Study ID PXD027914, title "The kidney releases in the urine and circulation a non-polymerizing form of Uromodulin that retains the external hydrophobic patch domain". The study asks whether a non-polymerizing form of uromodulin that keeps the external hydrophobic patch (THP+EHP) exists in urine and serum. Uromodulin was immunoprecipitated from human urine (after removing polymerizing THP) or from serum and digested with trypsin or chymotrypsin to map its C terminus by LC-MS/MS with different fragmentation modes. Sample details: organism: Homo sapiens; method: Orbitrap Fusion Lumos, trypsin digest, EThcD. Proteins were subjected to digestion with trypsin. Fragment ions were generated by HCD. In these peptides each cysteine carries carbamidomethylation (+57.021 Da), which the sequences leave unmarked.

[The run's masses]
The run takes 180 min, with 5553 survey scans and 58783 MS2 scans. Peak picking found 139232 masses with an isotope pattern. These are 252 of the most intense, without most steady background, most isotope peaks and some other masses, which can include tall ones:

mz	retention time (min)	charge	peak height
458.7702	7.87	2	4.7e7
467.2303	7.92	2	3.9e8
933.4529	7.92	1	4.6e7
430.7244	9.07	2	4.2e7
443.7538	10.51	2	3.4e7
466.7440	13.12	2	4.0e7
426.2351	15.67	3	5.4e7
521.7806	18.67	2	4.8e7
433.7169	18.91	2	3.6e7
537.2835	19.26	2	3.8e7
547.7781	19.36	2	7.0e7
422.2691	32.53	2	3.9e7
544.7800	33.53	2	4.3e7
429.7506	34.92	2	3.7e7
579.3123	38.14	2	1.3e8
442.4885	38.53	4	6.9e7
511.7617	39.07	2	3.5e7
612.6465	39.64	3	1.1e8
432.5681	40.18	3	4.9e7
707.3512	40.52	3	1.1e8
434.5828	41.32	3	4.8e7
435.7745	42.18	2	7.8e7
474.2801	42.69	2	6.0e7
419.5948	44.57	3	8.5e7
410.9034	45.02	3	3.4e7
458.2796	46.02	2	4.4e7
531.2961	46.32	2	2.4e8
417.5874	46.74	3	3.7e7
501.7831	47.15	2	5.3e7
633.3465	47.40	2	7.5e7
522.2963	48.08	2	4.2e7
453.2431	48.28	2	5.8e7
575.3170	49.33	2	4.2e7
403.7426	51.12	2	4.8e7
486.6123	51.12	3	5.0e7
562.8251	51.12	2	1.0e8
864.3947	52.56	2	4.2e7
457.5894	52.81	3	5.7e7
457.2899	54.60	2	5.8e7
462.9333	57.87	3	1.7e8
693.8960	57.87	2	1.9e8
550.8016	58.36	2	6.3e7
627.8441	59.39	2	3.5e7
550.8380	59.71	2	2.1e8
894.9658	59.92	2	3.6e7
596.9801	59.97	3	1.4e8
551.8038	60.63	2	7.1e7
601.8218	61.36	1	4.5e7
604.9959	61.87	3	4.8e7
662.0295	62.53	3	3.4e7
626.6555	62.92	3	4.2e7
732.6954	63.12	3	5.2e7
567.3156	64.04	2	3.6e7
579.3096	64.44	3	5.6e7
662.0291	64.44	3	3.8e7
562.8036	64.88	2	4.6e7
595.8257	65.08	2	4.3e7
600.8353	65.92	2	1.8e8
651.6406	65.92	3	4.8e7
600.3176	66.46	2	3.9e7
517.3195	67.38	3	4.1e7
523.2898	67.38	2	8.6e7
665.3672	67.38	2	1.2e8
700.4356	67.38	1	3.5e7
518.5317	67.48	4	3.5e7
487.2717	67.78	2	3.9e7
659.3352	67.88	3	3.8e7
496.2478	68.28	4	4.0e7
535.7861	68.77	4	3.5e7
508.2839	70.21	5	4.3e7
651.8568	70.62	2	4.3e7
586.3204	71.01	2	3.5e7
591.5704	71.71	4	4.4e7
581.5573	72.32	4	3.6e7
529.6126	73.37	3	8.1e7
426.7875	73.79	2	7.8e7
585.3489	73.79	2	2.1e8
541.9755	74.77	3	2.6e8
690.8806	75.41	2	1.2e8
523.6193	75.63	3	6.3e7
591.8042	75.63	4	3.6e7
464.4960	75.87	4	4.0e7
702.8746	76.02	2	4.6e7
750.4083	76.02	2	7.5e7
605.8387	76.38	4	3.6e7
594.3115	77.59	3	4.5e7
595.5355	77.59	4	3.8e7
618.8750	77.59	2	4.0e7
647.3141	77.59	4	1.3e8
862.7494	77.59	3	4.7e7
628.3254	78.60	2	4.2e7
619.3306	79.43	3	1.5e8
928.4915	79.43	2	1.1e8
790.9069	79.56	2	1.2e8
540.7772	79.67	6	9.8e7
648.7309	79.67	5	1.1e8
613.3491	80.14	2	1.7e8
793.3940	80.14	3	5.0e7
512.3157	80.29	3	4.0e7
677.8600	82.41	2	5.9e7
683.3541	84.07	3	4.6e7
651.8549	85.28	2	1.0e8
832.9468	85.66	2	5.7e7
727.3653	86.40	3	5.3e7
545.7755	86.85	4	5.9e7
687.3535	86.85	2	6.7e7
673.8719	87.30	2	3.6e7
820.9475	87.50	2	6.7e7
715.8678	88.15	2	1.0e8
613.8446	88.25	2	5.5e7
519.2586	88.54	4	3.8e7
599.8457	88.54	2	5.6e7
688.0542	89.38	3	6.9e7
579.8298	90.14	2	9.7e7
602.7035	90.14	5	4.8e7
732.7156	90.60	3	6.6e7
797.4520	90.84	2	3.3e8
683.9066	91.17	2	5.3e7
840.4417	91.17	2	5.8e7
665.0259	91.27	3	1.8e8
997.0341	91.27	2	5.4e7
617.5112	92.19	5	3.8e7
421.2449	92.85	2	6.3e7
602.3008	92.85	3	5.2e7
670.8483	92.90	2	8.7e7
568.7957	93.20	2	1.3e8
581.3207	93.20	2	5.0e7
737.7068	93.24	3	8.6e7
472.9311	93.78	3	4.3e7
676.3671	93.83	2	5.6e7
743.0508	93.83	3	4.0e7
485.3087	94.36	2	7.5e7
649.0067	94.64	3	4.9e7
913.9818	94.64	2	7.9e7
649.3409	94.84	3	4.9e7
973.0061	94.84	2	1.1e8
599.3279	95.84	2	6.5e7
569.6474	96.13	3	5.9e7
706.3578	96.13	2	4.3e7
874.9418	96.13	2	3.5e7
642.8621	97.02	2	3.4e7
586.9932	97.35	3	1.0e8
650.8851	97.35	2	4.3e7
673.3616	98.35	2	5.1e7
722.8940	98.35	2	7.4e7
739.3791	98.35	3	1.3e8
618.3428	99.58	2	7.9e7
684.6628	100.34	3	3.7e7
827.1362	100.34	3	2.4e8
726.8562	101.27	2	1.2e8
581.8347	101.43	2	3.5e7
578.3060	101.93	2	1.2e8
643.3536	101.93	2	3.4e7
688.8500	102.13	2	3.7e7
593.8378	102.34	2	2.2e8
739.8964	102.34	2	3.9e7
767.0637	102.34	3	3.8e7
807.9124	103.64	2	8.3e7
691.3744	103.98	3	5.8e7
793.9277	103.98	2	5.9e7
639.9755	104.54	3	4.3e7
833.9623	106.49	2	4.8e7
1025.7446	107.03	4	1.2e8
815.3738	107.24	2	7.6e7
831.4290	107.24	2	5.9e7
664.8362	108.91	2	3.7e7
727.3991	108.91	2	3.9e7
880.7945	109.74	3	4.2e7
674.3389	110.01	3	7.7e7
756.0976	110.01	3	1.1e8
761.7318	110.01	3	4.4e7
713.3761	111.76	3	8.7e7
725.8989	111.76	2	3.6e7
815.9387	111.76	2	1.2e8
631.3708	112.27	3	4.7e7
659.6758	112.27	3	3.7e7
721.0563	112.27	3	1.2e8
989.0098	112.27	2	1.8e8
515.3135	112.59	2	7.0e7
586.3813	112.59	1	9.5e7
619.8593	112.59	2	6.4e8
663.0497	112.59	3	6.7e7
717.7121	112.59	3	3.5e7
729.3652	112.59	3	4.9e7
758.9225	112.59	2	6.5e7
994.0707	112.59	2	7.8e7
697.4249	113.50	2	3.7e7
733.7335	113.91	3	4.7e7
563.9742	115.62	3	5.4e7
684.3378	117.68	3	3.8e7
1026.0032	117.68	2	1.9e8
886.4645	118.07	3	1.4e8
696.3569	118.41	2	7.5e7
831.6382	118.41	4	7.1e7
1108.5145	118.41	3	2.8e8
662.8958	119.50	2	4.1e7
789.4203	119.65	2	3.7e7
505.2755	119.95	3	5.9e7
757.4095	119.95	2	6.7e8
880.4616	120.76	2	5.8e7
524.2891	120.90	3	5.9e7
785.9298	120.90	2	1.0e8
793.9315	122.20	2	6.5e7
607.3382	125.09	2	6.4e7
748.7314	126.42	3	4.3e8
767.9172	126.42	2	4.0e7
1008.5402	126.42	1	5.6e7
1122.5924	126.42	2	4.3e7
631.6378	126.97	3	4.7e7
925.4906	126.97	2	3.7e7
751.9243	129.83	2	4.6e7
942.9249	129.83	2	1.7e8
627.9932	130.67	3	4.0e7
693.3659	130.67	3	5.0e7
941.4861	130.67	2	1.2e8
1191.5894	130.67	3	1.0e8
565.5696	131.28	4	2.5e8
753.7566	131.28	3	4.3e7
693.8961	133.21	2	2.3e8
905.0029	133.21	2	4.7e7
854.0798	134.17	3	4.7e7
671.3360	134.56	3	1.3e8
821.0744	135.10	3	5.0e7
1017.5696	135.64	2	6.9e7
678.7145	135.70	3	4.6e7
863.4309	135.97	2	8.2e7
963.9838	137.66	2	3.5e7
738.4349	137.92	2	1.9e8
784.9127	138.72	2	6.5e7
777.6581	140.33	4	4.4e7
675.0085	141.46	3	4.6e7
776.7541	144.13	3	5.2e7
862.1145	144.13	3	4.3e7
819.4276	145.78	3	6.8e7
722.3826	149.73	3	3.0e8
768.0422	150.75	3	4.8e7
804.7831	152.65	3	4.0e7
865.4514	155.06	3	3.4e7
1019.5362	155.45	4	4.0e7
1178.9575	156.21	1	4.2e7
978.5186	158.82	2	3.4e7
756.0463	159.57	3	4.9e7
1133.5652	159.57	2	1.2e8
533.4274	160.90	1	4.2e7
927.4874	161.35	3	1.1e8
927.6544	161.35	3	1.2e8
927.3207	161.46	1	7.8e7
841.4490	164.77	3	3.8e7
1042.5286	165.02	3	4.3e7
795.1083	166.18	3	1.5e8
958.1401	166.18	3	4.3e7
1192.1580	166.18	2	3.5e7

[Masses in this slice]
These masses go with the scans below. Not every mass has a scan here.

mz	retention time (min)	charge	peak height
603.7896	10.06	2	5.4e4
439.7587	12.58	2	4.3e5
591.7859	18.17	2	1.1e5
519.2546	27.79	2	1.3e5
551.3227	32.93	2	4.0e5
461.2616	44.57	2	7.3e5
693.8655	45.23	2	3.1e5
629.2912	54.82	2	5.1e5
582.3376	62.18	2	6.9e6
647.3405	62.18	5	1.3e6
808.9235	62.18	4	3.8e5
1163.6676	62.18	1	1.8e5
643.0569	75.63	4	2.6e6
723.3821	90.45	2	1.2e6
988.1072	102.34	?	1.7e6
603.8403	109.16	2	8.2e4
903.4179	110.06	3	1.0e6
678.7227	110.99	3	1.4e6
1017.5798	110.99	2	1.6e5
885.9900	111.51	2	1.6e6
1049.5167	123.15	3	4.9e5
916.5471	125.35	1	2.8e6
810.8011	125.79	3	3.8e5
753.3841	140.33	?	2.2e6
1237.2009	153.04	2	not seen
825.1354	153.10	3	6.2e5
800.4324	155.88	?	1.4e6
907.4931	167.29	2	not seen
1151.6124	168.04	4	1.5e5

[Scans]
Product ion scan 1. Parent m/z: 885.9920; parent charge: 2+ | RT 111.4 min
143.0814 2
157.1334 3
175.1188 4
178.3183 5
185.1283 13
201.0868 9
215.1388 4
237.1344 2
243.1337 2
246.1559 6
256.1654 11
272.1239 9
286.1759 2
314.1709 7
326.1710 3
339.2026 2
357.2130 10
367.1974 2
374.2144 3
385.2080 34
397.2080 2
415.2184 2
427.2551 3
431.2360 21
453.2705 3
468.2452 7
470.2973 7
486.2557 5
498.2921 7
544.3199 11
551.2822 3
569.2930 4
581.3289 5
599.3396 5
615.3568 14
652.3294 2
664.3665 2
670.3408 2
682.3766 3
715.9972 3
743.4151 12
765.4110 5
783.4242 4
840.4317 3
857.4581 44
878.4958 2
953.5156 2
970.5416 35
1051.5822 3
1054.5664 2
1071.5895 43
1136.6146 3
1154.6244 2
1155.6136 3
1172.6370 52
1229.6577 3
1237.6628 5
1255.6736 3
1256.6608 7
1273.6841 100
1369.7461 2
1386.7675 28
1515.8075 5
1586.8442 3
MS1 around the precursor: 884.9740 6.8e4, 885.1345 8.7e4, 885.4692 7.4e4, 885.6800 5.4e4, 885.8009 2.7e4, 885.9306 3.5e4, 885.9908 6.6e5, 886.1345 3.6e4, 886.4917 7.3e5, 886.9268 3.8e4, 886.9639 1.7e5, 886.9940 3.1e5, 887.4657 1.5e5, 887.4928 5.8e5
Marked peaks: 175.1188 y(1) +R, 246.1559 y(2) +A, 374.2144 y(3) +Q, 431.2360 y(4) +G, 544.3199 y(5) +L, 615.3568 y(6) +A, 743.4151 y(7) +Q, 857.4581 y(8) +N, 970.5416 y(9) +L, 1071.5895 y(10) +T, 1172.6370 y(11) +T, 1273.6841 y(12) +T, 1386.7675 y(13) +I, 1515.8075 y(14) +E, 1586.8442 y(15) +A, 185.1283 b(2) +LA, 256.1654 b(3) +A, 385.2080 b(4) +E, 498.2921 b(5) +I, 599.3396 b(6) +T, 840.4317 y(8)-NH3, 953.5156 y(9)-NH3, 1054.5664 y(10)-NH3, 1154.6244 y(11)-H2O, 1155.6136 y(11)-NH3, 1255.6736 y(12)-H2O, 1256.6608 y(12)-NH3, 1369.7461 y(13)-NH3, 367.1974 b(4)-H2O, 581.3289 b(6)-H2O, 682.3766 b(7)-H2O, 783.4242 b(8)-H2O, 157.1334 a(2), 357.2130 a(4), 470.2973 a(5), 143.0814 int(AA), 201.0868 int(AE), 215.1388 int(IT), 243.1337 int(EI), 272.1239 int(AAE), 314.1709 int(AEI), 415.2184 int(AEIT)
Assignment: LAAEITTTLNQALGQAR, probability 0.99

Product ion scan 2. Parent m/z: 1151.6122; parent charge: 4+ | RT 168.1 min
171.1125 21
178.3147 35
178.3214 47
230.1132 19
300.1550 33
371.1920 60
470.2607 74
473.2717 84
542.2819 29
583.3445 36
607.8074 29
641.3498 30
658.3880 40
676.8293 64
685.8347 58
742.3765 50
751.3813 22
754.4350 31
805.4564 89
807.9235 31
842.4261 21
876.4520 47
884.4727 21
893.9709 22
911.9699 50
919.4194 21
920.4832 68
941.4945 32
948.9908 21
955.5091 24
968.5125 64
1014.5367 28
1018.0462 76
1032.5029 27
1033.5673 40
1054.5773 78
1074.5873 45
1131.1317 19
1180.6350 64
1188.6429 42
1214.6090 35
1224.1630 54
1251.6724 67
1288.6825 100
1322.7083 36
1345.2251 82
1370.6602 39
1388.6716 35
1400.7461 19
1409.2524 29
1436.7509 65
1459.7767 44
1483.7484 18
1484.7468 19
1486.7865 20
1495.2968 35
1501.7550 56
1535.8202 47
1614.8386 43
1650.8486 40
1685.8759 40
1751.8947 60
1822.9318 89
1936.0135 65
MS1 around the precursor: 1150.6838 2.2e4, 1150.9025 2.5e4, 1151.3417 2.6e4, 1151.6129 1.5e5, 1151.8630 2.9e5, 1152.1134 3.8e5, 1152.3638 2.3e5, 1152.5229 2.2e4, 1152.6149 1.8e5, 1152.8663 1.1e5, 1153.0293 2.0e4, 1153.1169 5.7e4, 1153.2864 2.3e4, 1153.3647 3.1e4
Marked peaks: 473.2717 y(4), 658.3880 y(6) +GK, 805.4564 y(7) +F, 920.4832 y(8) +D, 1033.5673 y(9) +I, 1180.6350 y(10) +F, 1251.6724 y(11) +A, 1322.7083 y(12) +A, 1436.7509 y(13) +N, 1535.8202 y(14) +V, 1650.8486 y(15) +D, 1751.8947 y(16) +T, 876.4520 y(16)^2, 1822.9318 y(17) +A, 911.9699 y(17)^2, 1936.0135 y(18) +I, 968.5125 y(18)^2, 1018.0462 y(19)^2 +V, 1074.5873 y(20)^2 +L, 1131.1317 y(21)^2 +L, 1188.6429 y(22)^2 +D, 1224.1630 y(23)^2 +A, 1288.6825 y(24)^2 +E, 1345.2251 y(25)^2 +L, 1409.2524 y(26)^2 +Q, 1459.7767 y(27)^2 +T, 1495.2968 y(28)^2 +A, 171.1125 b(2) +GI, 300.1550 b(3) +E, 371.1920 b(4) +A, 470.2607 b(5) +V, 583.3445 b(6) +I, 941.4945 b(9) +DKD, 1054.5773 b(10) +L, 1214.6090 b(11) +C, 607.8074 b(11)^2, 1388.6716 b(13) +SS, 1501.7550 b(14) +L, 751.3813 b(14)^2, 1614.8386 b(15) +L, 807.9235 b(15)^2, 1685.8759 b(16) +A, 893.9709 b(17)^2 +T, 1014.5367 b(19)^2 +QL, 1400.7461 y(26)-NH3^2, 1486.7865 y(28)-NH3^2, 1370.6602 b(13)-H2O, 685.8347 b(13)-H2O^2, 1483.7484 b(14)-H2O, 742.3765 b(14)-H2O^2, 948.9908 b(18)-H2O^2, 230.1132 int(TQ), 1484.7468 b(14)-H2O 13C
Assignment: GIEAVIDKDLCSSLLATQLEADLLVIATDVNAAFIDFGKPTQK, probability 0.90

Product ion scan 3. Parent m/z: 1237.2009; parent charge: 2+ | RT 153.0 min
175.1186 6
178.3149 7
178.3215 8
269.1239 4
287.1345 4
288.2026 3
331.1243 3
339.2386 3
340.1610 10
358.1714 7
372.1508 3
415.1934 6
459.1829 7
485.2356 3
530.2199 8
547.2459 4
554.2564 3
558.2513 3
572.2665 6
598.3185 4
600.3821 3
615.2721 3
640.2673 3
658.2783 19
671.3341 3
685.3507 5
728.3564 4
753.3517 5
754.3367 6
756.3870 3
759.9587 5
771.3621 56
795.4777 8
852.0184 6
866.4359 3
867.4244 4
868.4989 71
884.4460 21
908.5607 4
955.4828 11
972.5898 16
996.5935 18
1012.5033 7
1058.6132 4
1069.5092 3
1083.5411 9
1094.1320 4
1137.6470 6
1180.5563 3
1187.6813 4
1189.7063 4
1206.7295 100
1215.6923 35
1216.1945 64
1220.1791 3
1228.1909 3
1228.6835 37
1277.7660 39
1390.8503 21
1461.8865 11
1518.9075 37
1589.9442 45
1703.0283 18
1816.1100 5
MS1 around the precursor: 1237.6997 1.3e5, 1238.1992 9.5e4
Marked peaks: 175.1186 y(1) +R, 288.2026 y(2) +L, 600.3821 y(5) +ALQ, 868.4989 y(8) +PGN, 996.5935 y(9) +K, 1206.7295 y(11) +PI, 1277.7660 y(12) +A, 1390.8503 y(13) +L, 1461.8865 y(14) +A, 1518.9075 y(15) +G, 759.9587 y(15)^2, 1589.9442 y(16) +A, 795.4777 y(16)^2, 1703.0283 y(17) +I, 852.0184 y(17)^2, 1816.1100 y(18) +L, 908.5607 y(18)^2, 972.5898 y(19)^2 +Q, 1058.6132 y(21)^2 +GD, 1094.1320 y(22)^2 +A, 1137.6470 y(23)^2 +S, 287.1345 b(3) +[Carbamyl]-GVS, 358.1714 b(4) +A, 415.1934 b(5) +G, 530.2199 b(6) +D, 658.2783 b(7) +Q, 771.3621 b(8) +L, 884.4460 b(9) +I, 955.4828 b(10) +A, 1012.5033 b(11) +G, 1083.5411 b(12) +A, 1189.7063 y(11)-NH3, 269.1239 b(3)-H2O, 340.1610 b(4)-H2O, 640.2673 b(7)-H2O, 753.3517 b(8)-H2O, 754.3367 b(8)-NH3, 866.4359 b(9)-H2O, 867.4244 b(9)-NH3, 1228.1909 precursor-H2O^2, 1228.6835 precursor-NH3^2, 331.1243 int(SAGD), 339.2386 int(PIK), 372.1508 int(AGDQ)
Assignment: [Carbamyl]-GVSAGDQLIAGALAPIKPGNALQLR, probability 0.65

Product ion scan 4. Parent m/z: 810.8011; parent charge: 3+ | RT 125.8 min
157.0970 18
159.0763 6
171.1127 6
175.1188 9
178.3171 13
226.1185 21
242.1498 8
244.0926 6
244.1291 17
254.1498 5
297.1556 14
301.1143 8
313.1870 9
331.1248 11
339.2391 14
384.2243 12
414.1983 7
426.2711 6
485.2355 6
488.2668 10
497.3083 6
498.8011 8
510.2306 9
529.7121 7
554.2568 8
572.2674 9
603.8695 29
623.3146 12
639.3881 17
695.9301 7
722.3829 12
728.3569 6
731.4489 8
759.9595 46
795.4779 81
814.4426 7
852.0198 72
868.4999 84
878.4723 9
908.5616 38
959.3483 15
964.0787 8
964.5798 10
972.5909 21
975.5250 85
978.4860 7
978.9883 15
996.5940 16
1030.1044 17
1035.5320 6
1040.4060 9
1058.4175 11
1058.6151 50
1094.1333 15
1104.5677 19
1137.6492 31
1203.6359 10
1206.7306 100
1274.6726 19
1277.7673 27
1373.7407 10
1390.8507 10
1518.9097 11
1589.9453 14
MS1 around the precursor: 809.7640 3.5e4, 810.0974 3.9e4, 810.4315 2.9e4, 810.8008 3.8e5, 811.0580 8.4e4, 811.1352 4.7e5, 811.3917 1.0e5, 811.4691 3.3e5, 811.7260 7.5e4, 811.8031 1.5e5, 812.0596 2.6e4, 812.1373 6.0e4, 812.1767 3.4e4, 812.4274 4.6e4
Marked peaks: 175.1188 y(1) +R, 868.4999 y(8), 996.5940 y(9) +K, 498.8011 y(9)^2, 1206.7306 y(11) +PI, 603.8695 y(11)^2, 1277.7673 y(12) +A, 639.3881 y(12)^2, 1390.8507 y(13) +L, 695.9301 y(13)^2, 731.4489 y(14)^2 +A, 1518.9097 y(15) +G, 759.9595 y(15)^2, 1589.9453 y(16) +A, 795.4779 y(16)^2, 852.0198 y(17)^2 +I, 908.5616 y(18)^2 +L, 972.5909 y(19)^2 +Q, 1030.1044 y(20)^2 +D, 1058.6151 y(21)^2 +G, 1094.1333 y(22)^2 +A, 1137.6492 y(23)^2 +S, 157.0970 b(2) +GV, 244.1291 b(3) +S, 728.3569 b(8), 964.0787 y(19)-NH3^2, 226.1185 b(3)-H2O, 297.1556 b(4)-H2O, 159.0763 int(SA), 242.1498 int(QL), 244.0926 int(DQ), 301.1143 int(GDQ), 313.1870 int(ALQ), 331.1248 int(SAGD), 339.2391 int(PIK), 414.1983 int(GDQL), 426.2711 int(QLIA), 964.5798 y(19)-NH3^2 13C
Assignment: GVSAGDQLIAGALAPIKPGNALQLR, probability 0.99
Looks chimeric with: EQWDDGNNVVAVEPGVVIGYDR, charge 3, m/z 811.06; its peaks: 510.2306 y(4), 623.3146 y(5), 722.3829 y(6), 878.4723 y(8), 959.3483 b(8), 975.5250 y(9), 1058.4175 b(9), 1104.5677 y(10), 1203.6359 y(11), 1274.6726 y(12), 1373.7407 y(13)

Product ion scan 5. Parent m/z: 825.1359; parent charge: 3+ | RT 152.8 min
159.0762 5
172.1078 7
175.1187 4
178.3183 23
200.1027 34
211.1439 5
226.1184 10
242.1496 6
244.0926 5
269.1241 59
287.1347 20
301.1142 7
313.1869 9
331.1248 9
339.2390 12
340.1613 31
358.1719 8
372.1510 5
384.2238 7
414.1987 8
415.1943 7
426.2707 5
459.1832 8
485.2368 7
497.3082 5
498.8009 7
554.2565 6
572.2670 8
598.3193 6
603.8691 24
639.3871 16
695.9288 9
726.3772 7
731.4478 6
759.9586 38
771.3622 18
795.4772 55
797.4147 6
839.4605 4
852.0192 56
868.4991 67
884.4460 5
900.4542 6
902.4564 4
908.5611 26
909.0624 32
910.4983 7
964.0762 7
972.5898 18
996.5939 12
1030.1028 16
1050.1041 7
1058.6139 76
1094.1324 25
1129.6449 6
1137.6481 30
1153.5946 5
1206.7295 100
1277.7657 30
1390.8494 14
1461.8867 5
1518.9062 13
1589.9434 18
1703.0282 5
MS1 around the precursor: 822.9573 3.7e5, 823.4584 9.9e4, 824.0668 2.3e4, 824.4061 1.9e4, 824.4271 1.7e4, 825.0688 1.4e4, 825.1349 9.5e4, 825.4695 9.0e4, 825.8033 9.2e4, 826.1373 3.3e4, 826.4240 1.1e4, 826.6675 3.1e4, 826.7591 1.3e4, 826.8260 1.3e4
Compared with scan 4, the neutral mass is about 43.00 Da heavier. The peaks in common include that scan's y(16)^2, y(17)^2, y(18)^2, y(19)^2, y(20)^2, y(21)^2, y(22)^2 and y(23)^2. Moved by the same mass: that scan's b(2) to 200.1027, b(3) to 287.1347, b(8) to 771.3622.
Marked peaks: 175.1187 y(1) +R, 868.4991 y(8), 996.5939 y(9) +K, 498.8009 y(9)^2, 1206.7295 y(11) +PI, 603.8691 y(11)^2, 1277.7657 y(12) +A, 639.3871 y(12)^2, 1390.8494 y(13) +L, 695.9288 y(13)^2, 1461.8867 y(14) +A, 731.4478 y(14)^2, 1518.9062 y(15) +G, 759.9586 y(15)^2, 1589.9434 y(16) +A, 795.4772 y(16)^2, 1703.0282 y(17) +I, 852.0192 y(17)^2, 908.5611 y(18)^2 +L, 972.5898 y(19)^2 +Q, 1030.1028 y(20)^2 +D, 1058.6139 y(21)^2 +G, 1094.1324 y(22)^2 +A, 1137.6481 y(23)^2 +S, 200.1027 b(2) +[Carbamyl]-GV, 287.1347 b(3) +S, 358.1719 b(4) +A, 415.1943 b(5) +G, 771.3622 b(8) +DQL, 884.4460 b(9) +I, 964.0762 y(19)-NH3^2, 1050.1041 y(21)-NH3^2, 269.1241 b(3)-H2O, 340.1613 b(4)-H2O, 172.1078 a(2), 159.0762 int(SA), 211.1439 int(PI), 242.1496 int(QL), 244.0926 int(DQ), 301.1142 int(GDQ), 313.1869 int(ALQ), 331.1248 int(SAGD), 339.2390 int(PIK), 372.1510 int(AGDQ), 414.1987 int(GDQL), 426.2707 int(QLIA), 909.0624 y(18)^2 13C
Assignment: [Carbamyl]-GVSAGDQLIAGALAPIKPGNALQLR, probability 0.75

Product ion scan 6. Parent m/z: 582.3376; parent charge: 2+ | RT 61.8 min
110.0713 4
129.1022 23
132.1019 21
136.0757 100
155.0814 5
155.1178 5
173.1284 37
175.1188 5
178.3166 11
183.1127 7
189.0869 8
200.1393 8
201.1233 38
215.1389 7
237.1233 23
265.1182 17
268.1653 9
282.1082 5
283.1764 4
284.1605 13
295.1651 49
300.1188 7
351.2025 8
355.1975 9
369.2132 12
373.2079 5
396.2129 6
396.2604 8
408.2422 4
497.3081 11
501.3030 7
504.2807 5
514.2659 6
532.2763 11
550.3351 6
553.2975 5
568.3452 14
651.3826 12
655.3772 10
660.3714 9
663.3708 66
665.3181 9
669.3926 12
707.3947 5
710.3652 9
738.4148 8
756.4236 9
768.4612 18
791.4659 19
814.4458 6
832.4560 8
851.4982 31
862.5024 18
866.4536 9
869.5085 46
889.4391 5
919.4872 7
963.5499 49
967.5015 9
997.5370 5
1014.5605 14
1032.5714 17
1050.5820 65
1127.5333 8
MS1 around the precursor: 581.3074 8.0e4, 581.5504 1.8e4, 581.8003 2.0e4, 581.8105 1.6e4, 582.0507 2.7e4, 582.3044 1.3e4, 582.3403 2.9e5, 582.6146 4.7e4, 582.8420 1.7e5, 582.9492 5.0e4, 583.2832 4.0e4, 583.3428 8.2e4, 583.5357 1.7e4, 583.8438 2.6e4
Marked peaks: 132.1019 y(1) +L, 295.1651 y(2) +Y, 396.2129 y(3) +T, 663.3708 y(6) +PGI, 791.4659 y(7) +K, 862.5024 y(8) +A, 963.5499 y(9) +T, 1050.5820 y(10) +S, 201.1233 b(2) +IS, 373.2079 b(4) +TA, 501.3030 b(5) +K, 655.3772 b(7) +PG, 768.4612 b(8) +I, 869.5085 b(9) +T, 1032.5714 b(10) +Y, 183.1127 b(2)-H2O, 284.1605 b(3)-H2O, 355.1975 b(4)-H2O, 851.4982 b(9)-H2O, 1014.5605 b(10)-H2O, 173.1284 a(2), 155.0814 int(PG), 189.0869 int(ST), 200.1393 int(AK), 215.1389 int(IT), 237.1233 int(TY-CO), 265.1182 int(TY), 268.1653 int(PGI), 283.1764 int(KPG), 369.2132 int(PGIT), 396.2604 int(KPGI), 532.2763 int(PGITY), 136.0757 imm(Y)
Assignment: ISTAKPGITYL, probability 0.99

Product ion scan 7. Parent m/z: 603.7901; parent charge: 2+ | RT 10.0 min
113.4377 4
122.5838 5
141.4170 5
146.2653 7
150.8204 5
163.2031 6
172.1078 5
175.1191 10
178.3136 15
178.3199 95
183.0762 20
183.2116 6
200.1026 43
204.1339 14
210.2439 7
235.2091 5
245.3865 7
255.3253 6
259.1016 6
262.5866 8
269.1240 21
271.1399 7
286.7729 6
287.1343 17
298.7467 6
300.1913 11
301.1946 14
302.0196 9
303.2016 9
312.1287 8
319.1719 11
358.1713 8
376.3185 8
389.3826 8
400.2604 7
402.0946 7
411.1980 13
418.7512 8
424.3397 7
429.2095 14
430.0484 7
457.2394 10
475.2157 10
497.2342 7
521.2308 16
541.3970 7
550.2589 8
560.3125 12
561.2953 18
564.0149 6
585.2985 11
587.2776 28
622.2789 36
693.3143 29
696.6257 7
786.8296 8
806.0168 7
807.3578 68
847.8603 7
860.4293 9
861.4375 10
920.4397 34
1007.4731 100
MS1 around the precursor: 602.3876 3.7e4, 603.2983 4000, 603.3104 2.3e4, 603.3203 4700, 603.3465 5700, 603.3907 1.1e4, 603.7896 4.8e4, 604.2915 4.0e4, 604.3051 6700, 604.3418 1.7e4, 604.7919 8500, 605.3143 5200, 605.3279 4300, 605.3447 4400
Marked peaks: 175.1191 y(1) +R, 319.1719 y(3) +SG, 521.2308 y(5) +SD, 622.2789 y(6) +T, 693.3143 y(7) +A, 807.3578 y(8) +N, 920.4397 y(9) +L, 1007.4731 y(10) +S, 200.1026 b(2) +AQ, 287.1343 b(3) +S, 585.2985 b(6) +LNA, 183.0762 b(2)-NH3, 269.1240 b(3)-H2O, 497.2342 b(5)-NH3, 172.1078 a(2)
Assignment: AQSLNATSDSGR, probability 0.99

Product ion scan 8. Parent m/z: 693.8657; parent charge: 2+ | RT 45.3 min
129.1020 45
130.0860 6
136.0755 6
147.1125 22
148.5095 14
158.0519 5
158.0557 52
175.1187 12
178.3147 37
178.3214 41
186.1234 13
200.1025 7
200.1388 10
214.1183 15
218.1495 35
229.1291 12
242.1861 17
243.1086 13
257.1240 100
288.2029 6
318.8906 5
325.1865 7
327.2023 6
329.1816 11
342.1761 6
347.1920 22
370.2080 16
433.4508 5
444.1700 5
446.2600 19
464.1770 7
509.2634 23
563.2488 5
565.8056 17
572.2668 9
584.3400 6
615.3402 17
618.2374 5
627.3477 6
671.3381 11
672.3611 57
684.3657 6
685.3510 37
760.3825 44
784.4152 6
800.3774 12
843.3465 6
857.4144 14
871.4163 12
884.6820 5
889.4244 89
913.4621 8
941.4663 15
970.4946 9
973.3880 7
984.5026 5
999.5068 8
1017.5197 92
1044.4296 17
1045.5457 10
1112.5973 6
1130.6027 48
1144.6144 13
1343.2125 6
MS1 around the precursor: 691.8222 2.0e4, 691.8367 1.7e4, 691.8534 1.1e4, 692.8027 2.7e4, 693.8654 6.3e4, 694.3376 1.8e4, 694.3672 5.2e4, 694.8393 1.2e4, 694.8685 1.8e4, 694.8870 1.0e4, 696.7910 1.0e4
Marked peaks: 147.1125 y(1) +K, 218.1495 y(2) +A, 347.1920 y(3) +E, 446.2600 y(4) +V, 760.3825 y(7) +GQE, 889.4244 y(8) +E, 1017.5197 y(9) +K, 509.2634 y(9)^2, 1130.6027 y(10) +L, 565.8056 y(10)^2, 615.3402 y(11)^2 +V, 158.0557 b(1) +[Carbamyl]-N, 257.1240 b(2) +V, 370.2080 b(3) +L, 627.3477 b(5) +KE, 684.3657 b(6) +G, 941.4663 b(8) +QE, 129.1020 y(1)-H2O, 130.0860 y(1)-NH3, 200.1388 y(2)-H2O, 329.1816 y(3)-H2O, 871.4163 y(8)-H2O, 999.5068 y(9)-H2O, 1112.5973 y(10)-H2O, 229.1291 a(2), 685.3510 precursor-NH3^2, 242.1861 int(LK), 444.1700 int(EGQE)
Assignment: [Carbamyl]-NVLKEGQEVEAK, probability 0.90

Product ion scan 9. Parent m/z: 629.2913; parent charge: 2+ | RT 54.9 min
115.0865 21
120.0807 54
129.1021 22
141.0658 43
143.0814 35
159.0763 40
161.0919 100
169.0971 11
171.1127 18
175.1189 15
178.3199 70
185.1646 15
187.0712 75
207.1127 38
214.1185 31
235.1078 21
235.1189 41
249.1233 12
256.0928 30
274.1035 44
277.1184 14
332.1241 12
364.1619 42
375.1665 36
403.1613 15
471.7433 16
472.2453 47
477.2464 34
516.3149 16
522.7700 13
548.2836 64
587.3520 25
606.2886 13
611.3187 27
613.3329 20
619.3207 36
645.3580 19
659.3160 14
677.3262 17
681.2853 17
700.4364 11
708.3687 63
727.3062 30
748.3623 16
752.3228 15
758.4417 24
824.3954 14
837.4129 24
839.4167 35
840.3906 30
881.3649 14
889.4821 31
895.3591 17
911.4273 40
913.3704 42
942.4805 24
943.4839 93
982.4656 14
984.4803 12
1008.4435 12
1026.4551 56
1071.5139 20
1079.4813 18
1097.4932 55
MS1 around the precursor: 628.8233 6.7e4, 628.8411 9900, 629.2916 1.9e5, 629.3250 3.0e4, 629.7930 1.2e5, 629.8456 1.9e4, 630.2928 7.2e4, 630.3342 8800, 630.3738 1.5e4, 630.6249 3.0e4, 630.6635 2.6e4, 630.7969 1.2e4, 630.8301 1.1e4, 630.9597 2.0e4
Marked peaks: 161.0919 y(2) +AA, 611.3187 y(6), 708.3687 y(7) +P, 837.4129 y(8) +E, 984.4803 y(9) +F, 1071.5139 y(10) +S, 187.0712 b(2) +AD, 274.1035 b(3) +S, 913.3704 b(8), 1026.4551 b(9) +I, 1097.4932 b(10) +A, 143.0814 y(2)-H2O, 214.1185 y(3)-H2O, 256.0928 b(3)-H2O, 403.1613 b(4)-H2O, 895.3591 b(8)-H2O, 1008.4435 b(9)-H2O, 1079.4813 b(10)-H2O, 159.0763 a(2), 364.1619 int(EPH), 477.2464 int(PHEI), 548.2836 int(PHEIA), 619.3207 int(PHEIAA), 120.0807 imm(F)
Assignment: ADSFEPHEIAAA, probability 0.99

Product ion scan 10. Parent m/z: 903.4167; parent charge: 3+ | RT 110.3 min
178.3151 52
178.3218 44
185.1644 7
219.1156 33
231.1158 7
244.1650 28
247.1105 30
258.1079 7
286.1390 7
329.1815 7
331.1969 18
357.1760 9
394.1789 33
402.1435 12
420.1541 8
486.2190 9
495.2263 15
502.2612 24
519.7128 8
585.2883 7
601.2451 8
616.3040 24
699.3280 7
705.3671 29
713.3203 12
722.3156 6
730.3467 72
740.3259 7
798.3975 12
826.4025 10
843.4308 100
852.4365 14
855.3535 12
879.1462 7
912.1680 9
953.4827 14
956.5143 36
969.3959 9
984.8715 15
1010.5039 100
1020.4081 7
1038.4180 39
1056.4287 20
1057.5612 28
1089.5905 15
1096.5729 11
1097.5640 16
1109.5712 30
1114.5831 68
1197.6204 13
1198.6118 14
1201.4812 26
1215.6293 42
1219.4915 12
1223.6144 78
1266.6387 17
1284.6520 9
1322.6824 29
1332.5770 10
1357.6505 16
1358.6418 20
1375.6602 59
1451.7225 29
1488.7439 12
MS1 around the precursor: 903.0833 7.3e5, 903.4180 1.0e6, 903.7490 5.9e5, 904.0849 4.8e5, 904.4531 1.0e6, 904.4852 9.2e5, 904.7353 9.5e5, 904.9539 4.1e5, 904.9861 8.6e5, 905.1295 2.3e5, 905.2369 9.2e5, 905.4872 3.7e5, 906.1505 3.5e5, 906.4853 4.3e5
Marked peaks: no ion series assigned
Assignment: unidentified
Several fragments fit a peptide of similar m/z: M[Oxidation]VFTSSADGGSYICTGTLLNNGNSPK, charge 3, m/z 903.08; its peaks: 244.1650 y(2), 247.1105 b(2), 331.1969 y(3), 394.1789 b(3), 495.2263 b(4), 502.2612 y(5), 616.3040 y(6), 730.3467 y(7), 740.3259 b(7), 843.4308 y(8), 855.3535 b(8), 956.5143 y(9), 969.3959 b(10), 1056.4287 b(11), 1057.5612 y(10), 1114.5831 y(11), 1215.6293 y(12), 1219.4915 b(12), 1332.5770 b(13), 1375.6602 y(13), 1488.7439 y(14)

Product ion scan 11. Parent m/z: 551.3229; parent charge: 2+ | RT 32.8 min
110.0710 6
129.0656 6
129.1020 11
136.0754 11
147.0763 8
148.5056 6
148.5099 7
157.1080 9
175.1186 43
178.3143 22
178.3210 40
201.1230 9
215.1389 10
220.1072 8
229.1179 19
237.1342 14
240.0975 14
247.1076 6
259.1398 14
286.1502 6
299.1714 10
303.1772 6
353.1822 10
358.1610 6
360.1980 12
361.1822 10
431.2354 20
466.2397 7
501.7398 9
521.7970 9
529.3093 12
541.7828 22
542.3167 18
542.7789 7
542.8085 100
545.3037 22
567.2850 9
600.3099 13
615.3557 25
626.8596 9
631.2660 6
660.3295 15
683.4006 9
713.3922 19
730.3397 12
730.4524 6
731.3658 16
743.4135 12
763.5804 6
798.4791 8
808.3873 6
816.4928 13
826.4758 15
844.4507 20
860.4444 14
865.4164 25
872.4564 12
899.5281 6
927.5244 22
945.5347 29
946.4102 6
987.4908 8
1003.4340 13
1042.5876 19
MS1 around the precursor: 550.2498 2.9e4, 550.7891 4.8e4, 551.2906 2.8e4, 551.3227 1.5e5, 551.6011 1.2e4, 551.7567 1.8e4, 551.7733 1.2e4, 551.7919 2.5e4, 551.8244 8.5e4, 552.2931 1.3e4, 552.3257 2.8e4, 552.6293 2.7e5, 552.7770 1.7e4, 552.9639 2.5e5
Marked peaks: 175.1186 y(1) +R, 816.4928 y(7), 945.5347 y(8) +E, 286.1502 b(2) +RE, 600.3099 b(5) +LNS, 713.3922 b(6) +L, 826.4758 b(7) +L, 927.5244 b(8) +T, 157.1080 y(1)-H2O, 259.1398 y(2)-NH3, 798.4791 y(7)-H2O, 899.5281 a(8), 542.3167 precursor-H2O^2, 542.8085 precursor-NH3^2
Assignment: RELNSLLTR, probability 0.99

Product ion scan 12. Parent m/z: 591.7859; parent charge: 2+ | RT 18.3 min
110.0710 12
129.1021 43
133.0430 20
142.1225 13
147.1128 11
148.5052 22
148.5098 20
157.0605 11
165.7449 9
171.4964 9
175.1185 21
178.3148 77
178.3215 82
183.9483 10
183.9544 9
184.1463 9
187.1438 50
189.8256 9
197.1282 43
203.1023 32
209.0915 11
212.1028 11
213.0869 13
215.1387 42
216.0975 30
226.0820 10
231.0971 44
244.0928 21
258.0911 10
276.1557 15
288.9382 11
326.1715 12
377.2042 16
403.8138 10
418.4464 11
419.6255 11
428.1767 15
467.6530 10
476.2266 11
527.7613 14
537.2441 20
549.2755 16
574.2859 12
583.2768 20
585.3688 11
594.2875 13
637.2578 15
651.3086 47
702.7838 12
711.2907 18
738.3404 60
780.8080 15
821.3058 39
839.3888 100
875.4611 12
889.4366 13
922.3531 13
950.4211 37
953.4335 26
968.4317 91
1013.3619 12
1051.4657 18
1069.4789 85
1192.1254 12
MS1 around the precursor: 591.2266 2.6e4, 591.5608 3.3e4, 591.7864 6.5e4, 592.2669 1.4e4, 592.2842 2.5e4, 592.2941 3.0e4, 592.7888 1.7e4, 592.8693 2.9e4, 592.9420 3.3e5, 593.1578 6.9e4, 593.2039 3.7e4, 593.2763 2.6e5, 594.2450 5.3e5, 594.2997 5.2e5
Marked peaks: 147.1128 y(1) +K, 276.1557 y(2) +E, 594.2875 y(5) +GNF, 651.3086 y(6) +G, 738.3404 y(7) +S, 839.3888 y(8) +T, 968.4317 y(9) +E, 1069.4789 y(10) +T, 215.1387 b(2) +IT, 129.1021 y(1)-H2O, 950.4211 y(9)-H2O, 1051.4657 y(10)-H2O, 197.1282 b(2)-H2O, 326.1715 b(3)-H2O, 187.1438 a(2), 583.2768 precursor-NH3^2, 203.1023 int(TE-CO), 213.0869 int(TE-H2O), 231.0971 int(TE)
Assignment: ITETSGGNFEK, probability 0.99

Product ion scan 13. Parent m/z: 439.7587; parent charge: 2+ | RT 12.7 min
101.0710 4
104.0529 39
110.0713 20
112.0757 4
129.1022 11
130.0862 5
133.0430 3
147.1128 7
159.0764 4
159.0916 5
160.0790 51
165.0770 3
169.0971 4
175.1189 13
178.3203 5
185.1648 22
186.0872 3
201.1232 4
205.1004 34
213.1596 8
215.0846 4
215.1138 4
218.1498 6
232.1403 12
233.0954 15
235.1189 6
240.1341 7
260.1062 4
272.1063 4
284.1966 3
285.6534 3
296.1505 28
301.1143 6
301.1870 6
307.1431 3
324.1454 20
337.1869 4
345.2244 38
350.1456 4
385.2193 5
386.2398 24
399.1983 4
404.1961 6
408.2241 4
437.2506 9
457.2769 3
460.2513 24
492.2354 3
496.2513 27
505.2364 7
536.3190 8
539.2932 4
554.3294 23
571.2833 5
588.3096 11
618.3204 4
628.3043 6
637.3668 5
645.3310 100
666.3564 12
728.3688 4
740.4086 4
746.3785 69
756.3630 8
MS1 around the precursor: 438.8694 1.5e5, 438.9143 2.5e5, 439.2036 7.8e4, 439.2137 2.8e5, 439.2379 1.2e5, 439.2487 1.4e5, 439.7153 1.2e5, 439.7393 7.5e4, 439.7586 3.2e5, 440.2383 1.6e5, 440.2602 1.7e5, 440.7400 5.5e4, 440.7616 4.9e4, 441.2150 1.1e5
Marked peaks: 147.1128 y(1) +K, 399.1983 y(3) +HD, 496.2513 y(4) +P, 666.3564 y(6) +AV, 213.1596 b(2) +VI, 284.1966 b(3) +A, 129.1022 y(1)-H2O, 130.0862 y(1)-NH3, 185.1648 a(2), 110.0713 imm(H)
Assignment: VIAVPHDK, probability 0.90
Looks chimeric with: MTGQDIGR, charge 2, m/z 439.21; its peaks: 175.1189 y(1), 232.1403 y(2), 233.0954 b(2), 345.2244 y(3), 460.2513 y(4), 588.3096 y(5), 645.3310 y(6), 746.3785 y(7)

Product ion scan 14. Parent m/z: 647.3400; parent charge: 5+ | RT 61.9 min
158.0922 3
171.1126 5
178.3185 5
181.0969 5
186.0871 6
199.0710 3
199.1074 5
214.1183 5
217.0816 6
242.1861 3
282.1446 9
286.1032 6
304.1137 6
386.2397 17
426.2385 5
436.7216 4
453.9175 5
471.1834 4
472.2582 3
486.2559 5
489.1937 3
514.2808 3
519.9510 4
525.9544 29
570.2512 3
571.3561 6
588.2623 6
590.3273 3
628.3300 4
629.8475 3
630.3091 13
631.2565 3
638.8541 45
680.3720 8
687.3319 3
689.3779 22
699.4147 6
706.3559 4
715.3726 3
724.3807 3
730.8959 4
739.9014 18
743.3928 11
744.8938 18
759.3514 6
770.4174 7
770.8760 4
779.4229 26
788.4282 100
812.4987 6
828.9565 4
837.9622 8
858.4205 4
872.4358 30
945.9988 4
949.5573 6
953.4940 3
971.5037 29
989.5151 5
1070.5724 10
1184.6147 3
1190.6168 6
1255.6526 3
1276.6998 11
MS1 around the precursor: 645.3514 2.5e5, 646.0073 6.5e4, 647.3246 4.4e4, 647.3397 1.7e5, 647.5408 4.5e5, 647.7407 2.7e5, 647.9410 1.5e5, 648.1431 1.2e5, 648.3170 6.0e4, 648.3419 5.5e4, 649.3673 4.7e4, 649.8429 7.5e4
Marked peaks: 386.2397 y(4), 571.3561 y(6) +GK, 699.4147 y(7) +Q, 812.4987 y(8) +L, 949.5573 y(9) +H, 590.3273 y(11)^2 +TE, 1276.6998 y(12) +P, 638.8541 y(12)^2, 426.2385 y(12)^3, 689.3779 y(13)^2 +T, 739.9014 y(14)^2 +T, 788.4282 y(15)^2 +P, 525.9544 y(15)^3, 837.9622 y(16)^2 +V, 945.9988 y(18)^2 +SE, 989.5151 y(19)^2 +S, 242.1861 b(2) +LK, 630.3091 b(6), 743.3928 b(7) +I, 872.4358 b(8) +E, 436.7216 b(8)^2, 971.5037 b(9) +V, 486.2559 b(9)^2, 1070.5724 b(10) +V, 1184.6147 b(11) +N, 1255.6526 b(12) +A, 628.3300 b(12)^2, 629.8475 y(12)-H2O^2, 680.3720 y(13)-H2O^2, 730.8959 y(14)-H2O^2, 779.4229 y(15)-H2O^2, 828.9565 y(16)-H2O^2, 199.1074 b(4)-NH3^2, 953.4940 b(9)-H2O, 706.3559 b(14)-H2O^2, 770.8760 b(15)-H2O^2, 158.0922 int(NA-CO), 186.0871 int(NA), 199.0710 int(SE-H2O), 214.1183 int(VN), 217.0816 int(SE), 286.1032 int(SSE-H2O), 304.1137 int(SSE)
Assignment: LKDGSEIEVVNASSEVPTTPTEHLQGKPAAK, probability 0.99

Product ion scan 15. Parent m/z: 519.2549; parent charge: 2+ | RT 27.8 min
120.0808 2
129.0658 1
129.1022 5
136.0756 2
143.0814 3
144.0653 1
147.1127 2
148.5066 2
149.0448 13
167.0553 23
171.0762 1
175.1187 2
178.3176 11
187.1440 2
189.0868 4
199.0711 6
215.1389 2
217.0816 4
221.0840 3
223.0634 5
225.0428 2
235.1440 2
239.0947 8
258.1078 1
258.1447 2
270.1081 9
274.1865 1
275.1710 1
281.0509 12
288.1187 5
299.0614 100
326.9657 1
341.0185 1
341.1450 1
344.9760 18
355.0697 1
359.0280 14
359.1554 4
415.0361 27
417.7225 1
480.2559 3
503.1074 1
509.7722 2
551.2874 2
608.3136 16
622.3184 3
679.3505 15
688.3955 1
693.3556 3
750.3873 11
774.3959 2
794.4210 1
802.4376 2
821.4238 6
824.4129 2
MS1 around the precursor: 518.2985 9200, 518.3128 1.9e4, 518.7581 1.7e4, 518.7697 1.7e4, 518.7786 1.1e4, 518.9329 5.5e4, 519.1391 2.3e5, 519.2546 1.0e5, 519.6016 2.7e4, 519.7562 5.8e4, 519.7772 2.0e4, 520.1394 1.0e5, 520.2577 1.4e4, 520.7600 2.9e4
Marked peaks: 175.1187 y(1) +R, 480.2559 y(4) +AFS, 551.2874 y(5) +A, 608.3136 y(6) +G, 679.3505 y(7) +A, 750.3873 y(8) +A, 821.4238 y(9) +A, 217.0816 b(2) +DT, 288.1187 b(3) +A, 359.1554 b(4) +A, 199.0711 b(2)-H2O, 270.1081 b(3)-H2O, 341.1450 b(4)-H2O, 189.0868 a(2), 120.0808 imm(F)
Assignment: DTAAAGAAFSR, probability 0.99

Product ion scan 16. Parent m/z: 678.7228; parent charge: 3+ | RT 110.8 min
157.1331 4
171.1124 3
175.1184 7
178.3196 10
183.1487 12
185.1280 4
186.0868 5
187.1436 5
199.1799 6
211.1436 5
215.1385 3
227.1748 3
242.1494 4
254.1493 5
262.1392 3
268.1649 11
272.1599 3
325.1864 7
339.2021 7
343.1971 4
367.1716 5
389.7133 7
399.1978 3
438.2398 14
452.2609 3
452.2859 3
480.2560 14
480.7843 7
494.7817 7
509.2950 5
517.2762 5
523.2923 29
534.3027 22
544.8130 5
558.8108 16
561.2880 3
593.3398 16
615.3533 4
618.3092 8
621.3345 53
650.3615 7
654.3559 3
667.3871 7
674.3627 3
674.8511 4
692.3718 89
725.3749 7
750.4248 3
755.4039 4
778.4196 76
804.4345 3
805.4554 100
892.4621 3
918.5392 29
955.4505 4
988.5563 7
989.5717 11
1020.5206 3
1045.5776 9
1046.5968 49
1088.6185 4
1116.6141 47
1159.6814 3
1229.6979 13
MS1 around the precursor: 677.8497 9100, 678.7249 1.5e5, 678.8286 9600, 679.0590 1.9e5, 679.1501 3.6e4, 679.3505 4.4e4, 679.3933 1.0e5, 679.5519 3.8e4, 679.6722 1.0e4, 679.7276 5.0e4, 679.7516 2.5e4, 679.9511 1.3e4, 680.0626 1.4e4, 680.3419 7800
Marked peaks: 175.1184 y(1) +R, 534.3027 y(4) +PYV, 621.3345 y(5) +S, 692.3718 y(6) +A, 805.4554 y(7) +I, 918.5392 y(8) +I, 989.5717 y(9) +A, 1046.5968 y(10) +G, 1159.6814 y(11) +L, 367.1716 b(4), 480.2560 b(5) +L, 593.3398 b(6) +I, 650.3615 b(7) +G, 778.4196 b(8) +Q, 389.7133 b(8)^2, 438.2398 b(9)^2 +P, 988.5563 b(10) +L, 494.7817 b(10)^2, 1045.5776 b(11) +G, 523.2923 b(11)^2, 1116.6141 b(12) +A, 558.8108 b(12)^2, 1229.6979 b(13) +I, 615.3533 b(13)^2, 517.2762 y(4)-NH3, 674.3627 y(6)-H2O, 452.2609 a(5), 750.4248 a(8), 1088.6185 a(12), 157.1331 int(AI-CO), 171.1124 int(IG), 183.1487 int(PL-CO), 185.1280 int(AI), 186.0868 int(GQ), 199.1799 int(LI-CO), 211.1436 int(PL), 227.1748 int(LI), 242.1494 int(LGA), 254.1493 int(IAS-H2O), 268.1649 int(PLG), 272.1599 int(IAS), 339.2021 int(QPL), 452.2859 int(PLGAI)
Assignment: SAAHLIGQPLGAIIASPYVR, probability 0.99

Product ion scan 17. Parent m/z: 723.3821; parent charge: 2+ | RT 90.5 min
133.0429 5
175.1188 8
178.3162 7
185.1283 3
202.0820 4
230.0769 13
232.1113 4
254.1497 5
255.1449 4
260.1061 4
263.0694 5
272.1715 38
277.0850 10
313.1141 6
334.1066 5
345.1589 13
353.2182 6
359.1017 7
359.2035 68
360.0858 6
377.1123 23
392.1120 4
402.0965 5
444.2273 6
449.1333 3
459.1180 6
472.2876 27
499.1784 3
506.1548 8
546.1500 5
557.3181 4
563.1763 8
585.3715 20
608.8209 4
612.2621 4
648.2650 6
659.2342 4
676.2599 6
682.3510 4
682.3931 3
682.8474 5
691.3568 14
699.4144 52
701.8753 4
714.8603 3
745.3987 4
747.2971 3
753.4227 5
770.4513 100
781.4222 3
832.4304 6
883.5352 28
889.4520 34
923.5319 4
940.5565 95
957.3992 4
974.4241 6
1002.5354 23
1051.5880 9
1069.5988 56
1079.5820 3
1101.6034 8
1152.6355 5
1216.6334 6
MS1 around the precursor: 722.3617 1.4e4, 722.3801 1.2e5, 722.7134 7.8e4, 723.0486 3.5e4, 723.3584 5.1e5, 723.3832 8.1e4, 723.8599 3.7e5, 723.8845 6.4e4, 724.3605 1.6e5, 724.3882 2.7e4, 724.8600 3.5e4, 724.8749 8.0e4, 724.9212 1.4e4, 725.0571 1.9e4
Marked peaks: 175.1188 y(1) +R, 745.3987 y(6), 832.4304 y(7) +S, 1002.5354 y(9) +IG, 1101.6034 y(10) +V, 185.1283 b(2) +AL, 345.1589 b(3) +C, 444.2273 b(4) +V, 889.4520 b(9), 133.0429 imm(C(cam))
Assignment: ALCVIGSSTPVWR, probability 0.90
Looks chimeric with: NDM[Oxidation]EGLANLLSPR, charge 2, m/z 723.36; its peaks: 230.0769 b(2), 272.1715 y(2), 359.2035 y(3), 377.1123 b(3), 472.2876 y(4), 506.1548 b(4), 563.1763 b(5), 585.3715 y(5), 676.2599 b(6), 699.4144 y(6), 747.2971 b(7), 770.4513 y(7), 883.5352 y(8), 940.5565 y(9), 974.4241 b(9), 1069.5988 y(10), 1216.6334 y(11)

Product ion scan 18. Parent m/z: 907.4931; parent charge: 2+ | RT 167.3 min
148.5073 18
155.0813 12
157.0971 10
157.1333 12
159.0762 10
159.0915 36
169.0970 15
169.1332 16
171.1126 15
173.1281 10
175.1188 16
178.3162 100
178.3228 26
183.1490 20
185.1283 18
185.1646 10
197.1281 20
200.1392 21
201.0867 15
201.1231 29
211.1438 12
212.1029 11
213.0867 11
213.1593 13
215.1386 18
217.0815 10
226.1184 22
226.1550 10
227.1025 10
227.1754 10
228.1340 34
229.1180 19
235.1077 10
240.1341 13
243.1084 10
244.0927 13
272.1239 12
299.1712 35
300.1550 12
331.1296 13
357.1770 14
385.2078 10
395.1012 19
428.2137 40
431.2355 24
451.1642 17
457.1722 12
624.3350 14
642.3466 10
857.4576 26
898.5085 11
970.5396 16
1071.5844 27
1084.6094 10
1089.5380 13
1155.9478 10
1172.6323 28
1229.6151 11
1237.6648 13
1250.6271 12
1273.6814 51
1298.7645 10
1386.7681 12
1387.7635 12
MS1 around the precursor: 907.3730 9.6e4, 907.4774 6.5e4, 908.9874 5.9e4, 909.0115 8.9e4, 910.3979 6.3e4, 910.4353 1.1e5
Relative to scan 1, this peptide measures about 43.00 Da heavier. Shared peaks include scan 1's y(1), y(4), y(8), y(9), y(11), y(12) and y(13). Shifted by that mass: scan 1's b(2) to 228.1340, b(3) to 299.1712, b(4) to 428.2137, b(6) to 642.3466.
Marked peaks: 175.1188 y(1) +R, 431.2355 y(4) +GQA, 857.4576 y(8), 970.5396 y(9) +L, 1172.6323 y(11) +TT, 1273.6814 y(12) +T, 1386.7681 y(13) +I, 157.0971 b(1) +[Carbamyl]-L, 228.1340 b(2) +A, 299.1712 b(3) +A, 428.2137 b(4) +E, 642.3466 b(6) +IT, 624.3350 b(6)-H2O, 200.1392 a(2), 272.1239 int(AAE), 385.2078 int(AAEI), 1387.7635 y(13) 13C
Assignment: [Carbamyl]-LAAEITTTLNQALGQAR, probability 0.85

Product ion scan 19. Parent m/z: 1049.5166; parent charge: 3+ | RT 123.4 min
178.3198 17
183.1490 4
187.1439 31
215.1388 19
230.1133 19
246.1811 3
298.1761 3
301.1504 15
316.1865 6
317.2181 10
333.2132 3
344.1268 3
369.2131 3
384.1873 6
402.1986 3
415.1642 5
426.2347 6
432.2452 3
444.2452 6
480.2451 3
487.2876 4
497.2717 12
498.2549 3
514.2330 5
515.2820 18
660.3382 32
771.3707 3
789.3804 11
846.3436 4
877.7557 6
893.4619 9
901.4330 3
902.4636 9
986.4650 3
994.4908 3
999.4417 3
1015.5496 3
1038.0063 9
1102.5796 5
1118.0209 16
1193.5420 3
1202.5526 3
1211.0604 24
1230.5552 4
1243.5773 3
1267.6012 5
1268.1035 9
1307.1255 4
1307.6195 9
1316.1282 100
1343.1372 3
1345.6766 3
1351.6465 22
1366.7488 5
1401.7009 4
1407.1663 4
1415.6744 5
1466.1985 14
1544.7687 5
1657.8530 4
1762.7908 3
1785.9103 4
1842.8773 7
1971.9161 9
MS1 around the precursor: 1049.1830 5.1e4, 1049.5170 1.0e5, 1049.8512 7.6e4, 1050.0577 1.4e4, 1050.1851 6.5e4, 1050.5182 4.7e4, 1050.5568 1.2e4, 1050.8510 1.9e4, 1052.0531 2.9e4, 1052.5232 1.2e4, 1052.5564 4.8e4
Marked peaks: 246.1811 y(2) +VK, 317.2181 y(3) +A, 432.2452 y(4) +D, 660.3382 y(6) +PM, 789.3804 y(7) +E, 902.4636 y(8) +I, 1015.5496 y(9) +L, 1102.5796 y(10) +S, 1401.7009 y(13) +GNQ, 1785.9103 y(16) +LRD, 893.4619 y(16)^2, 994.4908 y(18)^2 +SD, 1038.0063 y(19)^2 +S, 1118.0209 y(20)^2 +C, 1211.0604 y(21)^2 +W, 1267.6012 y(22)^2 +I, 1316.1282 y(23)^2 +P, 1351.6465 y(24)^2 +A, 1415.6744 y(25)^2 +Q, 1466.1985 y(26)^2 +T, 215.1388 b(2) +TI, 316.1865 b(3) +T, 444.2452 b(4) +Q, 515.2820 b(5) +A, 901.4330 b(16)^2, 771.3707 y(7)-H2O, 1202.5526 y(21)-NH3^2, 1307.1255 y(23)-H2O^2, 1307.6195 y(23)-NH3^2, 1343.1372 y(24)-NH3^2, 1407.1663 y(25)-NH3^2, 298.1761 b(3)-H2O, 426.2347 b(4)-H2O, 497.2717 b(5)-H2O, 498.2549 b(5)-NH3, 187.1439 a(2), 487.2876 a(5), 230.1133 int(TQ), 301.1504 int(TQA), 344.1268 int(PMD), 415.1642 int(PMDA), 514.2330 int(PMDAV), 1268.1035 y(22)^2 13C
Assignment: TITQAPIWCSSDLRDGNQSLIEPMDAVK isolated at M+1, probability 0.90

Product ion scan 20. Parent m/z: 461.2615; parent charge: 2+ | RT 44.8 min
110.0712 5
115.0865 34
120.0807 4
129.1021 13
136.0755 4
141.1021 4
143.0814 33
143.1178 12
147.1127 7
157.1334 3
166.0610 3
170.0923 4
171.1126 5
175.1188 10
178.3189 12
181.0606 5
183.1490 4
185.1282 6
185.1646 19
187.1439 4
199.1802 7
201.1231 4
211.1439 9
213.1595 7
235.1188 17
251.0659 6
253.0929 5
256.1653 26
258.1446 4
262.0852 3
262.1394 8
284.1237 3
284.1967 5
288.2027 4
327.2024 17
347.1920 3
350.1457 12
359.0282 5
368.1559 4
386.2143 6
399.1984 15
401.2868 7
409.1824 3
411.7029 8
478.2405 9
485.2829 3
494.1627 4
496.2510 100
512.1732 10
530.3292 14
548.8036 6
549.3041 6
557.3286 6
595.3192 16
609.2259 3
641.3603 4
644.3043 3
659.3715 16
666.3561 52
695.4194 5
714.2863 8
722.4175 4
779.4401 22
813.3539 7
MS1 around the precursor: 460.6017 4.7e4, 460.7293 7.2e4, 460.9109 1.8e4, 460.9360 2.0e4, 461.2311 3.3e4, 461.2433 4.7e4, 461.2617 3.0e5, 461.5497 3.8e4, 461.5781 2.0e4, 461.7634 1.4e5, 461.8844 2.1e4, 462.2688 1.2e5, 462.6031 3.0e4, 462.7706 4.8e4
Relative to scan 13, this peptide measures about 43.01 Da heavier. Shared peaks include scan 13's y(1), y(3), y(4) and y(6). Moved by the same mass: scan 13's b(2) to 256.1653, b(3) to 327.2024.
Marked peaks: 147.1127 y(1) +K, 262.1394 y(2) +D, 399.1984 y(3) +H, 496.2510 y(4) +P, 595.3192 y(5) +V, 666.3561 y(6) +A, 779.4401 y(7) +I, 143.0814 b(1) +[Carbamyl]-V, 256.1653 b(2) +I, 327.2024 b(3) +A, 129.1021 y(1)-H2O, 478.2405 y(4)-H2O, 115.0865 a(1), 143.1178 int(AV-CO), 157.1334 int(IA-CO), 171.1126 int(AV), 185.1282 int(IA), 235.1188 int(PH), 253.0929 int(HD), 284.1967 int(IAV), 350.1457 int(PHD), 110.0712 imm(H)
Assignment: [Carbamyl]-VIAVPHDK, probability 0.85

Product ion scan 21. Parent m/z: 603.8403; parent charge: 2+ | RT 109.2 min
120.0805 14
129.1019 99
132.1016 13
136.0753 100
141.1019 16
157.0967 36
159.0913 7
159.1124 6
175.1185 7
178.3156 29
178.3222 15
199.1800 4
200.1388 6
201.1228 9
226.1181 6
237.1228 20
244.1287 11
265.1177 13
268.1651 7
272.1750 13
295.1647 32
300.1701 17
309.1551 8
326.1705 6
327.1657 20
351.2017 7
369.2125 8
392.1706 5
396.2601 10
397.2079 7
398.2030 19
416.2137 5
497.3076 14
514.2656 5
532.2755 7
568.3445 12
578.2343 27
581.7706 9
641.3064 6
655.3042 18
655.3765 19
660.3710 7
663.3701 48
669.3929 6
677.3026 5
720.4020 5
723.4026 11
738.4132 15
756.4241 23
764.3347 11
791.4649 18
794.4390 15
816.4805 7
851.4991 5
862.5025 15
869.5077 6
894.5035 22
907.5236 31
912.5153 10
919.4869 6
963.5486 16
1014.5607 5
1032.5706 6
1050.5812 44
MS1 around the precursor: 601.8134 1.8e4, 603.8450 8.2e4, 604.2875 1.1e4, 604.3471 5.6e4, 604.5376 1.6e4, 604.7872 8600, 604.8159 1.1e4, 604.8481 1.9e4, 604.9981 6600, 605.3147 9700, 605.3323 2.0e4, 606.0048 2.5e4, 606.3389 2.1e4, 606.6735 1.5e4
Relative to scan 6, this peptide measures about 43.01 Da heavier. Recurring here: that scan's y(1), y(2), y(6), y(7), y(8), y(9) and y(10). Moved by the same mass: that scan's b(2) to 244.1287, b(4) to 416.2137, b(9) to 912.5153.
Marked peaks: 132.1016 y(1) +L, 295.1647 y(2) +Y, 663.3701 y(6), 791.4649 y(7) +K, 862.5025 y(8) +A, 963.5486 y(9) +T, 1050.5812 y(10) +S, 157.0967 b(1) +[Carbamyl]-I, 244.1287 b(2) +S, 416.2137 b(4) +TA, 912.5153 b(9), 1032.5706 y(10)-H2O, 226.1181 b(2)-H2O, 327.1657 b(3)-H2O, 398.2030 b(4)-H2O, 794.4390 b(8)-NH3, 894.5035 b(9)-H2O, 129.1019 a(1), 200.1388 int(AK), 237.1228 int(TY-CO), 265.1177 int(TY), 268.1651 int(PGI), 369.2125 int(PGIT), 396.2601 int(KPGI), 532.2755 int(PGITY), 136.0753 imm(Y)
Assignment: [Carbamyl]-ISTAKPGITYL, probability 0.90

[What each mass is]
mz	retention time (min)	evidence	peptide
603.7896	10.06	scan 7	AQSLNATSDSGR
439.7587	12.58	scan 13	VIAVPHDK
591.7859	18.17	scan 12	ITETSGGNFEK
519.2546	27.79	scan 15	DTAAAGAAFSR
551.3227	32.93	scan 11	RELNSLLTR
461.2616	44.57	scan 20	[Carbamyl]-VIAVPHDK
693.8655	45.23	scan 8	[Carbamyl]-NVLKEGQEVEAK
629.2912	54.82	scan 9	ADSFEPHEIAAA
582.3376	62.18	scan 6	ISTAKPGITYL
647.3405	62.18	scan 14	LKDGSEIEVVNASSEVPTTPTEHLQGKPAAK
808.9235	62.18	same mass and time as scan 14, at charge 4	LKDGSEIEVVNASSEVPTTPTEHLQGKPAAK
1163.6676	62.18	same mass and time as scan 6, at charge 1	ISTAKPGITYL
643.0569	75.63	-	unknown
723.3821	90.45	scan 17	ALCVIGSSTPVWR
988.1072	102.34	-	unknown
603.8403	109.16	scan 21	[Carbamyl]-ISTAKPGITYL
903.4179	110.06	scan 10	unknown
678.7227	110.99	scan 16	SAAHLIGQPLGAIIASPYVR
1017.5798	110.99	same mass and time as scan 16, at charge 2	SAAHLIGQPLGAIIASPYVR
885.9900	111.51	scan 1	LAAEITTTLNQALGQAR
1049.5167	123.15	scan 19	TITQAPIWCSSDLRDGNQSLIEPMDAVK isolated at M+1
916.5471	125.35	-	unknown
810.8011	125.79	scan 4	GVSAGDQLIAGALAPIKPGNALQLR
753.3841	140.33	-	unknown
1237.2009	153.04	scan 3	[Carbamyl]-GVSAGDQLIAGALAPIKPGNALQLR (uncertain)
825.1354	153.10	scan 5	[Carbamyl]-GVSAGDQLIAGALAPIKPGNALQLR (uncertain)
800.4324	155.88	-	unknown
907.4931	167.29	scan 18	[Carbamyl]-LAAEITTTLNQALGQAR
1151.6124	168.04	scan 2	GIEAVIDKDLCSSLLATQLEADLLVIATDVNAAFIDFGKPTQK